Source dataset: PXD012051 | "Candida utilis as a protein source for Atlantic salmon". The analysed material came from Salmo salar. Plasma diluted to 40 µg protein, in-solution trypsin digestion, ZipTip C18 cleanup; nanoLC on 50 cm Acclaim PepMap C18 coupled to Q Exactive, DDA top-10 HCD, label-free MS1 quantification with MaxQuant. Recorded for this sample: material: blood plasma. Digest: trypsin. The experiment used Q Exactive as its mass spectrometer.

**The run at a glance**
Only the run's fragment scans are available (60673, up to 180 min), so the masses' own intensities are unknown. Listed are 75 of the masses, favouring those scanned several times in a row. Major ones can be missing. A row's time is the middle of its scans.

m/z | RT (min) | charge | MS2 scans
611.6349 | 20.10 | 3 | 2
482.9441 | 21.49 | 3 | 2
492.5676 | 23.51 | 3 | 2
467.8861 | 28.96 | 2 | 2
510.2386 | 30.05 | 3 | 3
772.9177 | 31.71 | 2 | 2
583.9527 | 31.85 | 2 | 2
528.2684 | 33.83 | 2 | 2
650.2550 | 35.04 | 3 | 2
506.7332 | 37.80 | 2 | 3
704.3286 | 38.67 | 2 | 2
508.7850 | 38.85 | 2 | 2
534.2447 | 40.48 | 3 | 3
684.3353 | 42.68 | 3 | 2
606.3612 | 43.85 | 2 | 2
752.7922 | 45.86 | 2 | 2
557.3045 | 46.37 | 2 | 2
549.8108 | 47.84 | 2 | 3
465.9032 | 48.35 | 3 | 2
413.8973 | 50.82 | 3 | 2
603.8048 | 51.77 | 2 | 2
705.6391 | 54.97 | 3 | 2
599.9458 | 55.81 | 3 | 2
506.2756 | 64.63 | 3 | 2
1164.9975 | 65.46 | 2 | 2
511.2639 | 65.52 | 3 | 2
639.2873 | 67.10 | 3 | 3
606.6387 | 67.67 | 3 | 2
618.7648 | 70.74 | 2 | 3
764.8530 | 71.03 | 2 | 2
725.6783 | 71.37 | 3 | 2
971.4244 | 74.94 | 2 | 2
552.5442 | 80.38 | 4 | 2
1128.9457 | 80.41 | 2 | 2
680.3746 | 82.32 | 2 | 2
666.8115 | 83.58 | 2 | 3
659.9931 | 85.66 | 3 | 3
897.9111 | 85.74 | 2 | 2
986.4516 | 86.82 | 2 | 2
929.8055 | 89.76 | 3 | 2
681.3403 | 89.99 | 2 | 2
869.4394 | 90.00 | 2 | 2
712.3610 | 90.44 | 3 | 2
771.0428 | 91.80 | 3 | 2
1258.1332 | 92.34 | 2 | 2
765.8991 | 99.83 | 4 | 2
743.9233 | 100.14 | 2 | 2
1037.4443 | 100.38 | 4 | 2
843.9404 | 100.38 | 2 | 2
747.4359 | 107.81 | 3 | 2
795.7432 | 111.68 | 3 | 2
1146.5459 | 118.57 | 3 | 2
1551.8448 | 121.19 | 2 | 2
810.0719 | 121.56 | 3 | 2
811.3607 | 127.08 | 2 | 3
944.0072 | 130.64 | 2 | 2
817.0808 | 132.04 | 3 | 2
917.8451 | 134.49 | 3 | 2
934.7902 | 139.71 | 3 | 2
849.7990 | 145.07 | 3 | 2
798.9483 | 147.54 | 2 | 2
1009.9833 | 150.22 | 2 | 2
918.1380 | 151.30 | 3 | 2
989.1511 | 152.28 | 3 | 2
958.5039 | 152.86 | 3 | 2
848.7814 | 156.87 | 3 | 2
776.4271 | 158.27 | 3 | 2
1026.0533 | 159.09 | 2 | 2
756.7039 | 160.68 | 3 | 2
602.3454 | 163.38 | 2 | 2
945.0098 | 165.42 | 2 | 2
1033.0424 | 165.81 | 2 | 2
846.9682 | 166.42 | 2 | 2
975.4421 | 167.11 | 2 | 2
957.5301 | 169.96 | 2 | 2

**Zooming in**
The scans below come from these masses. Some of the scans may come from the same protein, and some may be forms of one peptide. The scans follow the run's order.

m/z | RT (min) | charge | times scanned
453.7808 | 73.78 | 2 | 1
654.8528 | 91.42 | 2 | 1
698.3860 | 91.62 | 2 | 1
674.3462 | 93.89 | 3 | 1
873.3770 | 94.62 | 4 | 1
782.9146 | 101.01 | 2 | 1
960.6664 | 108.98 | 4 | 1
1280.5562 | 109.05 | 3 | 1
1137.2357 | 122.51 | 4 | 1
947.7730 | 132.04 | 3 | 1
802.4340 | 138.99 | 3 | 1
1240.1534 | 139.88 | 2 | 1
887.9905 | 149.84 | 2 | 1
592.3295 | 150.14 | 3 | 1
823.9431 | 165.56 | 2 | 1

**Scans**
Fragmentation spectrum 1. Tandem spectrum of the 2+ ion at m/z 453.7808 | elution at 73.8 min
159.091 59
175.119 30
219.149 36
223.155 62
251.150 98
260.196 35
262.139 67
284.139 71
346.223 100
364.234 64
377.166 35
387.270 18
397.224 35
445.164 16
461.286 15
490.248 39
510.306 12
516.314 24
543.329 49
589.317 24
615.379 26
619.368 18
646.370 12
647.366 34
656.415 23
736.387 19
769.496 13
Peak annotations: {"260.20": "y2+", "656.42": "y5+", "769.50": "y6+", "251.15": "b2+", "461.29": "b4+", "647.37": "b5+", "223.16": "a2+", "619.37": "a5+", "397.22": "internal PLW", "510.31": "internal LPLW", "159.09": "imm W"}
Top hit: HLPLWLK, 85%; HLLPWLK, 10%
These differ by one swap of neighbours.

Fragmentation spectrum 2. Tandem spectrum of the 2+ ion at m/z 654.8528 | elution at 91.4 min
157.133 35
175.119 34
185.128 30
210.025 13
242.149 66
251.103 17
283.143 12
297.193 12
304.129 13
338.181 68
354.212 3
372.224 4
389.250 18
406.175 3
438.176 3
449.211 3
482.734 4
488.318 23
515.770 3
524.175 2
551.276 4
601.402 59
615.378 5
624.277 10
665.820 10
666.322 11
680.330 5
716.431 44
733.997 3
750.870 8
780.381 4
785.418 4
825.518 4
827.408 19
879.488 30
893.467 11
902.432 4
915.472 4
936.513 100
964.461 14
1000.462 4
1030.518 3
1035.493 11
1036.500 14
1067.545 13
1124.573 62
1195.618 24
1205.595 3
Peak annotations: {"175.12": "y1+", "389.25": "y3+", "488.32": "y4+", "601.40": "y5+", "716.43": "y6+", "879.49": "y7+", "936.51": "y8+", "1067.55": "y9+", "1124.57": "y10+", "1195.62": "y11+", "185.13": "b2+", "242.15": "b3+", "372.22": "y3-NH3+", "157.13": "a2+"}
Top hit: LAGMGYDIVTLR, 99%

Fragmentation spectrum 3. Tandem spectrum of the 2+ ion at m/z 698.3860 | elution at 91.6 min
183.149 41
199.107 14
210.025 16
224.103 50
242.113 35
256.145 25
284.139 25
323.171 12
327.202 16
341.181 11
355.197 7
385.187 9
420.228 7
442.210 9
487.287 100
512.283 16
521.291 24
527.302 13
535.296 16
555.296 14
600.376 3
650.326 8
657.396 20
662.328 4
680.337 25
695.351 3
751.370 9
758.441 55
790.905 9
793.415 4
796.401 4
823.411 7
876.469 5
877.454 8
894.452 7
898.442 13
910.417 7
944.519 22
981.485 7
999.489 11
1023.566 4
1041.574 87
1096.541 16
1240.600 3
Peak annotations: {"487.29": "y5+", "600.38": "y6+", "657.40": "y7+", "758.44": "y8+", "944.52": "y9+", "1041.57": "y10+", "521.29": "y10++", "242.11": "b3+", "355.20": "b4+", "796.40": "b8+", "1023.57": "y10-H2O+", "512.28": "y10-H2O++", "224.10": "b3-H2O+", "327.20": "a4+", "256.15": "internal PW-CO", "284.14": "internal PW", "341.18": "internal PGSV", "385.19": "internal PWT", "442.21": "internal PWTG", "555.30": "internal PWTGL"}
Top hit: GSPLPWTGLPGSVK, 99%

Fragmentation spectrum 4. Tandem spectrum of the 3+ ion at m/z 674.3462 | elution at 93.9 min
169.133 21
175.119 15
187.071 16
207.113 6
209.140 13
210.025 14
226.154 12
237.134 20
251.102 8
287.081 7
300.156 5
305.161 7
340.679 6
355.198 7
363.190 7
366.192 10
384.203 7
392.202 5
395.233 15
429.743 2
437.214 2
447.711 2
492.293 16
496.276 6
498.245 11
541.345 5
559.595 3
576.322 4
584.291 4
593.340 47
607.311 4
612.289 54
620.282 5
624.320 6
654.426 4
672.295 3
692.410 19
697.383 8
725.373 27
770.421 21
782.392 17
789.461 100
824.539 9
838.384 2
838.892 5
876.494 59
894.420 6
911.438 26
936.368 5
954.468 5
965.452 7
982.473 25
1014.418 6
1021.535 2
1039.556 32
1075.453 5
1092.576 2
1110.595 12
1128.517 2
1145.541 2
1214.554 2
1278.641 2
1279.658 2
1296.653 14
Peak annotations: {"175.12": "y1+", "492.29": "y4+", "593.34": "y5+", "692.41": "y6+", "789.46": "y7+", "395.23": "y7++", "876.49": "y8+", "1039.56": "y9+", "1110.60": "y10+", "1296.65": "y12+", "237.13": "b2+", "384.20": "b3+", "498.25": "b4+", "612.29": "b5+", "725.37": "b6+", "363.19": "b6++", "782.39": "b7+", "911.44": "b8+", "982.47": "b9+", "1145.54": "b10+", "305.16": "y2-NH3+", "429.74": "y8-H2O++", "1092.58": "y10-H2O+", "1278.64": "y12-H2O+", "366.19": "b3-H2O+", "447.71": "b8-NH3++", "965.45": "b9-NH3+", "1128.52": "b10-NH3+", "1214.55": "b11-H2O+", "209.14": "a2+", "584.29": "a5+", "187.07": "internal GE", "251.10": "internal YS", "300.16": "internal IGE", "355.20": "internal PVTG"}
Top hit: HVFNNIGEAYSPVTGIFR, 99%

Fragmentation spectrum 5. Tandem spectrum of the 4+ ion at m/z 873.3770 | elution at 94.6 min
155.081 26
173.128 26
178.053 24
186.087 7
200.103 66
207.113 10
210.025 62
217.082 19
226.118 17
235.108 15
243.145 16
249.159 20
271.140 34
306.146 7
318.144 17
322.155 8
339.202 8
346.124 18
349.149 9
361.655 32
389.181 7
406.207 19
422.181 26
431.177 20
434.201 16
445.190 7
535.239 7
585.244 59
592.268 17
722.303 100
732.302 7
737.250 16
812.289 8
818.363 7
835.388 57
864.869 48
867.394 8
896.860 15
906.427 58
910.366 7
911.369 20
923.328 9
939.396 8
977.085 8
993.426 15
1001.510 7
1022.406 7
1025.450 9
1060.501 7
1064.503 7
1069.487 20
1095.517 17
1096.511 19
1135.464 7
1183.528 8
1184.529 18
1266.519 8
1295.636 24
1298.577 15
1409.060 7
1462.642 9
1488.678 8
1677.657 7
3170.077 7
Peak annotations: {"422.18": "y3+", "585.24": "y4+", "722.30": "y5+", "361.66": "y5++", "835.39": "y6+", "906.43": "y7+", "1069.49": "y8+", "535.24": "y8++", "1183.53": "y9+", "592.27": "y9++", "896.86": "y14++", "939.40": "y23+++", "200.10": "b3+", "271.14": "b4+", "434.20": "b5+", "818.36": "y6-NH3+", "243.15": "a4+", "406.21": "a5+", "207.11": "internal AY-CO", "217.08": "internal DT", "235.11": "internal AY", "306.15": "internal AAY", "349.15": "internal NYA", "445.19": "internal IDTD"}
Top hit: GAAAYLQSGNDDHWVIDTDYDNYAIHYSC[+57.0215]R, 90%

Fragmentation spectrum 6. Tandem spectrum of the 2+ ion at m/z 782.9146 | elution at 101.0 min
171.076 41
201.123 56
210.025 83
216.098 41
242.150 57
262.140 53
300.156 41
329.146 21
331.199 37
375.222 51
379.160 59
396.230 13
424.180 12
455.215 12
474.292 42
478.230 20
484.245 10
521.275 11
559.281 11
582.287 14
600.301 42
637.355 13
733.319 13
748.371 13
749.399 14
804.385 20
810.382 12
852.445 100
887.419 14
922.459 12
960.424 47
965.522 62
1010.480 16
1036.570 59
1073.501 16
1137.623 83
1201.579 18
Peak annotations: {"262.14": "y2+", "375.22": "y3+", "474.29": "y4+", "637.36": "y5+", "852.45": "y7+", "965.52": "y8+", "1036.57": "y9+", "1137.62": "y10+", "300.16": "b3+", "600.30": "b6+", "582.29": "b6-H2O+", "201.12": "internal IS", "216.10": "internal SQ", "242.15": "internal LQ", "379.16": "internal SQY", "478.23": "internal SQYV"}
Top hit: ADLQTAISQYVIDK, 99%

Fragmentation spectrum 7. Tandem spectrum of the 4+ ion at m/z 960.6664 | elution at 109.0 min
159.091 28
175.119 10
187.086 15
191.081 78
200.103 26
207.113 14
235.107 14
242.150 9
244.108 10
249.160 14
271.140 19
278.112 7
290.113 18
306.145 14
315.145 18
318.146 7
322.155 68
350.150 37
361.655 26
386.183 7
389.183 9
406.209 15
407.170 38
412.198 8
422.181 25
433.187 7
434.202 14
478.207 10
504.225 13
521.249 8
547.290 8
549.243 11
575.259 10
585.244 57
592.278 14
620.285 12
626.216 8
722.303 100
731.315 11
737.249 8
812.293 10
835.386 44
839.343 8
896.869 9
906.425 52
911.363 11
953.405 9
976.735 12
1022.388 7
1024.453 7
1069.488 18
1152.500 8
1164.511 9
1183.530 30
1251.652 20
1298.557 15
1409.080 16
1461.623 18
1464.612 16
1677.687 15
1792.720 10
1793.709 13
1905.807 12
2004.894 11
Compared with scan 5, the neutral mass is about 349.16 Da heavier. The peaks in common include scan 5's y4+, y5+, y5++, y6+, y7+, y8+, y9+ and y14++. Moved by the same mass: that scan's b4+ to 620.29 (b6+ here).
Peak annotations: {"175.12": "y1+", "422.18": "y3+", "585.24": "y4+", "722.30": "y5+", "361.66": "y5++", "835.39": "y6+", "906.43": "y7+", "1069.49": "y8+", "1183.53": "y9+", "1298.56": "y10+", "1461.62": "y11+", "731.32": "y11++", "1677.69": "y13+", "1792.72": "y14+", "896.87": "y14++", "1905.81": "y15+", "953.41": "y15++", "1164.51": "y18++", "350.15": "b2+", "407.17": "b3+", "478.21": "b4+", "549.24": "b5+", "620.29": "b6+", "322.16": "a2+", "521.25": "a5+", "200.10": "internal GAA", "207.11": "internal AY-CO", "235.11": "internal AY", "242.15": "internal LQ", "244.11": "internal WG", "271.14": "internal GAAA", "278.11": "internal NY", "306.15": "internal AAY", "315.15": "internal WGA", "386.18": "internal WGAA", "159.09": "imm W", "1793.71": "y14+ iso1"}
Top hit: YWGAAAYLQSGNDDHWVIDTDYDNYAIHYSC[+57.0215]R, 99%

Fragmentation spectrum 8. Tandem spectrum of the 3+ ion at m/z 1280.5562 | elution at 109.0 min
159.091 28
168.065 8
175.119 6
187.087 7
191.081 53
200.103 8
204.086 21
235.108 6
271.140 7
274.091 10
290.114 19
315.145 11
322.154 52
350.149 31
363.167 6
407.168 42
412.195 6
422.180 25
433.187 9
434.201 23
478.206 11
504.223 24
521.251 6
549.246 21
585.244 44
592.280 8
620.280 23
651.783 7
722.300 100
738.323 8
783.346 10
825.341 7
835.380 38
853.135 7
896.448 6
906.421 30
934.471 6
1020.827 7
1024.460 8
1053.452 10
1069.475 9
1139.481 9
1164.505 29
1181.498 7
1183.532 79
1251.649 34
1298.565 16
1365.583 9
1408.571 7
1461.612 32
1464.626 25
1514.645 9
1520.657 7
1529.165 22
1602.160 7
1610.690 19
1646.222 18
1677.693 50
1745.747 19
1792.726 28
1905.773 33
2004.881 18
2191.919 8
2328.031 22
The same neutral mass as scan 7, in a different charge state and at about the same time. Recurring here: scan 7's y8+, y9+, y10+, y11+, y13+, y14+, y15+ and y18++.
Peak annotations: {"175.12": "y1+", "422.18": "y3+", "585.24": "y4+", "722.30": "y5+", "835.38": "y6+", "906.42": "y7+", "1069.48": "y8+", "1183.53": "y9+", "592.28": "y9++", "1298.57": "y10+", "1461.61": "y11+", "1677.69": "y13+", "1792.73": "y14+", "1905.77": "y15+", "2004.88": "y16+", "2328.03": "y18+", "1164.51": "y18++", "1408.57": "y23++", "1529.17": "y25++", "1610.69": "y26++", "1646.22": "y27++", "1745.75": "y30++", "350.15": "b2+", "407.17": "b3+", "478.21": "b4+", "549.25": "b5+", "620.28": "b6+", "783.35": "b7+", "825.34": "b15++", "1024.46": "b18++", "1520.66": "y25-NH3++", "1602.16": "y26-NH3++", "1181.50": "b21-NH3++", "322.15": "a2+", "521.25": "a5+", "200.10": "internal GAA", "235.11": "internal AY", "271.14": "internal GAAA", "315.15": "internal WGA", "159.09": "imm W"}
Top hit: YWGAAAYLQSGNDDHWVIDTDYDNYAIHYSC[+57.0215]R, 99%

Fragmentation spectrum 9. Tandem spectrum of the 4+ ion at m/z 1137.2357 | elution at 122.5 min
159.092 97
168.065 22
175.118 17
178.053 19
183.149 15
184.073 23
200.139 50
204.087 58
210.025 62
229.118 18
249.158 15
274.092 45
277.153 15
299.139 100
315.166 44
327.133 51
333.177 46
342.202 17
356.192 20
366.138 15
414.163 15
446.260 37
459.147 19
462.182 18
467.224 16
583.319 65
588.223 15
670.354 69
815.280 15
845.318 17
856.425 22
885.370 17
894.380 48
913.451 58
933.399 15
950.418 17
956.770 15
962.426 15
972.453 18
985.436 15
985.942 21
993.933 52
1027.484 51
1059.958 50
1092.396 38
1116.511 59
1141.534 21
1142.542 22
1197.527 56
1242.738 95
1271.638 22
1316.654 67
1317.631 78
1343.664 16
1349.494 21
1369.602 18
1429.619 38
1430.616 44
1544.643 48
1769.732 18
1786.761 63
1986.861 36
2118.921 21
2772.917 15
Peak annotations: {"333.18": "y3+", "446.26": "y4+", "583.32": "y5+", "670.35": "y6+", "856.43": "y7+", "913.45": "y8+", "1027.48": "y9+", "1141.53": "y10+", "1429.62": "y12+", "1544.64": "y13+", "1786.76": "y15+", "950.42": "y16++", "1986.86": "y17+", "993.93": "y17++", "327.13": "b2+", "414.16": "b3+", "1092.40": "b9+", "1349.49": "b11+", "315.17": "y3-H2O+", "1769.73": "y15-NH3+", "885.37": "y15-NH3++", "985.44": "y17-NH3++", "299.14": "a2+", "229.12": "internal DI", "249.16": "internal IY-CO", "277.15": "internal IY", "356.19": "internal LNQ", "459.15": "internal NNDD", "462.18": "internal C[+57.0215]GPF", "467.22": "internal SHIE", "159.09": "imm W", "985.94": "y17-NH3++ iso1", "1142.54": "y10+ iso1", "1430.62": "y12+ iso1"}
Top hit: YYSC[+57.0215]GPFGC[+57.0215]WAVNNNDDIYLM[+15.9949]SLNQDC[+57.0215]QNNGWSHIEGK as its M+3 isotope, 45%; YYSC[+57.0215]GPFGC[+57.0215]W[+15.9949]AVNNNDDIYLMSLNQDC[+57.0215]QNNGWSHIEGK as its M+3 isotope, 35%; another sequence or form, 20%
Too few site-determining ions to place the modification firmly.

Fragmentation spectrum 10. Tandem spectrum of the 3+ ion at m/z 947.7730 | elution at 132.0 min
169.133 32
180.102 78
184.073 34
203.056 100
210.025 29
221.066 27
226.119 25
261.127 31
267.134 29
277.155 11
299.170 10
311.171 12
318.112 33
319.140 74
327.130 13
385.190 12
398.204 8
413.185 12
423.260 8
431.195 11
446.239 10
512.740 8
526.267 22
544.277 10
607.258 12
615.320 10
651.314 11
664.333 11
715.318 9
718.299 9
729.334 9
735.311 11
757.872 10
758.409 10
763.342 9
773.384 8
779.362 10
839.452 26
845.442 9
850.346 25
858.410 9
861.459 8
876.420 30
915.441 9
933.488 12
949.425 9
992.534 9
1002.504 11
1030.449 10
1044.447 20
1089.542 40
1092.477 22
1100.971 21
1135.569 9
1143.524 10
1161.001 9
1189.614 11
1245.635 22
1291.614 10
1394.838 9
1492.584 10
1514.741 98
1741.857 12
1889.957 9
Peak annotations: {"267.13": "y2+", "261.13": "b2+", "715.32": "b6+", "1100.97": "b19++", "651.31": "b6-CH4SO+", "1092.48": "b19-NH3++"}
Top hit: LM[+15.9949]AGYYIFDDNNHHSTFTGFLLFT as its M+1 isotope, 60%; another sequence or form, 40%

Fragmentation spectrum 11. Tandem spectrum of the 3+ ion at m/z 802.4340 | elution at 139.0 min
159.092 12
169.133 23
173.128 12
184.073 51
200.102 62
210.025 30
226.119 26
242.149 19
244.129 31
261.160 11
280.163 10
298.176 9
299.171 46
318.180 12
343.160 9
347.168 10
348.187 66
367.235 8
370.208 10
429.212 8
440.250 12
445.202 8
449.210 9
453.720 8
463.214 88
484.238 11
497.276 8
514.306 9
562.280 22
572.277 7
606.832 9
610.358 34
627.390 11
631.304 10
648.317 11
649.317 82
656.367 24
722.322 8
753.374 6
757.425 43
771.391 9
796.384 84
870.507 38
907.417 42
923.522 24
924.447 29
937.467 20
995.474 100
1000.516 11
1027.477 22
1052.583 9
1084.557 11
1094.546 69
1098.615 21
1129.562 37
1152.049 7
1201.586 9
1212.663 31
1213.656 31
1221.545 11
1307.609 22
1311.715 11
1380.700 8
Peak annotations: {"348.19": "y4+", "463.21": "y5+", "562.28": "y6+", "649.32": "y7+", "796.38": "y8+", "924.45": "y9+", "995.47": "y10+", "1094.55": "y11+", "244.13": "b2+", "440.25": "b4+", "497.28": "b5+", "610.36": "b6+", "757.43": "b7+", "870.51": "b8+", "1098.62": "b10+", "1212.66": "b11+", "606.83": "b11++", "1311.72": "b12+", "656.37": "b12++", "445.20": "y5-H2O+", "631.30": "y7-H2O+", "907.42": "y9-NH3+", "453.72": "y9-H2O++", "226.12": "b2-H2O+", "370.21": "b7-H2O++", "200.10": "internal AQ", "261.16": "internal LF", "299.17": "internal VAQ", "318.18": "internal GLF", "343.16": "internal LDN", "347.17": "internal AQF", "367.24": "internal PVGL", "1213.66": "b11+ iso1"}
Top hit: KDPVGLFLLDNVVAQFSVDGSGK, 90%

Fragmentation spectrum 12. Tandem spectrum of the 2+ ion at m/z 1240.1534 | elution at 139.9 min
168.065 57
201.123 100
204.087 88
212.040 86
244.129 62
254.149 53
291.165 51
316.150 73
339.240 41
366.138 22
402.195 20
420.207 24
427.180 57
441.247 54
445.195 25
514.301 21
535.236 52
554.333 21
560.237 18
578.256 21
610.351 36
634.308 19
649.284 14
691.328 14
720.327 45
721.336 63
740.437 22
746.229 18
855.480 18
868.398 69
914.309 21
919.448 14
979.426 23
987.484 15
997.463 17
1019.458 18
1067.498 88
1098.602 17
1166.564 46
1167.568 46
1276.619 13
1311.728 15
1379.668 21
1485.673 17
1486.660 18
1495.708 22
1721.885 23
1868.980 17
Peak annotations: {"291.17": "y3+", "420.21": "y4+", "535.24": "y5+", "634.31": "y6+", "721.34": "y7+", "868.40": "y8+", "1067.50": "y10+", "1166.56": "y11+", "1379.67": "y13+", "244.13": "b2+", "610.35": "b6+", "1098.60": "b10+", "1311.73": "b12+", "402.20": "y4-H2O+", "979.43": "y9-NH3+", "254.15": "internal PVG", "514.30": "internal PVGLF", "1167.57": "y11+ iso1"}
Top hit: KDPVGLFLLDNVVAQFSVDESGK as its M+2 isotope, 99%

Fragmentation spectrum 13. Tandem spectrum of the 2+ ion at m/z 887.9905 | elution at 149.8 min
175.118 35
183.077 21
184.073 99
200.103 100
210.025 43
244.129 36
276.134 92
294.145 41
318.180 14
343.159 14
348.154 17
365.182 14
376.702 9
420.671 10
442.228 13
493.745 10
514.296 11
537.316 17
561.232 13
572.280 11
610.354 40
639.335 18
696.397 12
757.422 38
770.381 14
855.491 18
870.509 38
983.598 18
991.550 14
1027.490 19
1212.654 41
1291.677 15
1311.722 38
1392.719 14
Against scan 11, this peptide measures about 630.31 Da lighter. Recurring here: scan 11's b2+, b6+, b7+, b8+, b11+ and b12+.
Peak annotations: {"294.15": "y2+", "365.18": "y3+", "244.13": "b2+", "610.35": "b6+", "757.42": "b7+", "870.51": "b8+", "983.60": "b9+", "1212.65": "b11+", "1311.72": "b12+", "276.13": "y2-H2O+", "348.15": "y3-NH3+", "318.18": "internal GLF", "343.16": "internal LDN", "442.23": "internal LDNV"}
Top hit: KDPVGLFLLDNVVAQF, 99%

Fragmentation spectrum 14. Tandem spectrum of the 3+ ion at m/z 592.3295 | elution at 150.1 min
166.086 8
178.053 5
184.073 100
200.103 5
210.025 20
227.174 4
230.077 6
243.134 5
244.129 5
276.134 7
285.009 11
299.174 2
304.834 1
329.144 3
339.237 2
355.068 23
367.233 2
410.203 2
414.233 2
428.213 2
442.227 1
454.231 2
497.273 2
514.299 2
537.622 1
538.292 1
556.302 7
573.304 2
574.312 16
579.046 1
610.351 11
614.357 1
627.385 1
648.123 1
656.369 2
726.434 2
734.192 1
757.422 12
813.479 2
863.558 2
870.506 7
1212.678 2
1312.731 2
Same neutral mass as scan 13, in a different charge state and at about the same time. Recurring here: scan 13's b2+, b6+, b7+ and b8+.
Peak annotations: {"166.09": "y1+", "244.13": "b2+", "497.27": "b5+", "610.35": "b6+", "757.42": "b7+", "870.51": "b8+", "656.37": "b12++", "276.13": "y2-H2O+"}
Top hit: KDPVGLFLLDNVVAQF, 99%

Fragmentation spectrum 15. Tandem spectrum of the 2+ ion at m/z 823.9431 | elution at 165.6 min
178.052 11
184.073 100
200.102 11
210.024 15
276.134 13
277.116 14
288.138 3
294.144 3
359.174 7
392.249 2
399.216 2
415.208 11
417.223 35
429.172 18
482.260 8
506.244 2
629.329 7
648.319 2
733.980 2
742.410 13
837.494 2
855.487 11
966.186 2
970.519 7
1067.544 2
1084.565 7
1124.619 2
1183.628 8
Compared with scan 13, the neutral mass is about 128.09 Da lighter. Shared peaks include scan 13's y2+. Shifted by that mass: scan 13's b6+ to 482.26 (b5+ here), b7+ to 629.33 (b6+ here), b8+ to 742.41 (b7+ here), b9+ to 855.49 (b8+ here), b11+ to 1084.57 (b10+ here).
Peak annotations: {"294.14": "y2+", "482.26": "b5+", "629.33": "b6+", "742.41": "b7+", "855.49": "b8+", "970.52": "b9+", "1084.57": "b10+", "1183.63": "b11+", "276.13": "y2-H2O+", "277.12": "y2-NH3+", "837.49": "b8-H2O+", "1067.54": "b10-NH3+"}
Top hit: DPVGLFLLDNVVAQF, 99%

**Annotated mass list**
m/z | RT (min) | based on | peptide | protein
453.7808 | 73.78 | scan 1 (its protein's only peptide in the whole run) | HLPLWLK | G-protein coupled receptor 160 (A0A1S3LKU9) (rests on one peptide)
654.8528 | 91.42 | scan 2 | LAGMGYDIVTLR | Perforin-1-like (A0A1S3LHF2)
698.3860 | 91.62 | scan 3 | GSPLPWTGLPGSVK | a variant or close relative of fel
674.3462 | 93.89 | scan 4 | HVFNNIGEAYSPVTGIFR | Heavy metal-binding protein HIP isoform X1 (A0ABM3F4X4)
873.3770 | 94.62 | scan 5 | GAAAYLQSGNDDHWVIDTDYDNYAIHYSC[+57.0215]R | Plasma retinol-binding protein II (A0A1S3NEB8)
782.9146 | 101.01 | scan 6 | ADLQTAISQYVIDK | Perforin-1-like (A0A1S3LHF2)
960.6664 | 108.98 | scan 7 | YWGAAAYLQSGNDDHWVIDTDYDNYAIHYSC[+57.0215]R | Plasma retinol-binding protein II (A0A1S3NEB8)
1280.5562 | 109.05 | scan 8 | YWGAAAYLQSGNDDHWVIDTDYDNYAIHYSC[+57.0215]R | Plasma retinol-binding protein II (A0A1S3NEB8)
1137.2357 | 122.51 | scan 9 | YYSC[+57.0215]GPFGC[+57.0215]WAVNNNDDIYLM[+15.9949]SLNQDC[+57.0215]QNNGWSHIEGK as its M+3 isotope (only a guess) | fel, if the peptide is right
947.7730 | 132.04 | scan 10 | LM[+15.9949]AGYYIFDDNNHHSTFTGFLLFT as its M+1 isotope (uncertain) | Heavy metal-binding protein HIP isoform X1 (A0ABM3F4X4), if the peptide is right
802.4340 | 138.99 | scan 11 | KDPVGLFLLDNVVAQFSVDGSGK | Plasma retinol-binding protein II (A0A1S3NEB8)
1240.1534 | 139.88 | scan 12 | KDPVGLFLLDNVVAQFSVDESGK as its M+2 isotope | a variant or close relative of Plasma retinol-binding protein II (A0A1S3NEB8)
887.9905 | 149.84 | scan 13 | KDPVGLFLLDNVVAQF | Plasma retinol-binding protein II (A0A1S3NEB8)
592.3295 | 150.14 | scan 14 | KDPVGLFLLDNVVAQF | Plasma retinol-binding protein II (A0A1S3NEB8)
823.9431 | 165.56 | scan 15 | DPVGLFLLDNVVAQF | Plasma retinol-binding protein II (A0A1S3NEB8)

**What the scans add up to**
- Scans 2 and 6: 2 peptides of Perforin-1-like (LOC106566444, A0A1S3LHF2). These scans cover residues 49-60 and 356-369 of its 524 residues.
- Scans 5, 7, 8, 11, 12, 13, 14 and 15: 6 peptides of Plasma retinol-binding protein II (LOC106578982, A0A1S3NEB8) or of its close relatives.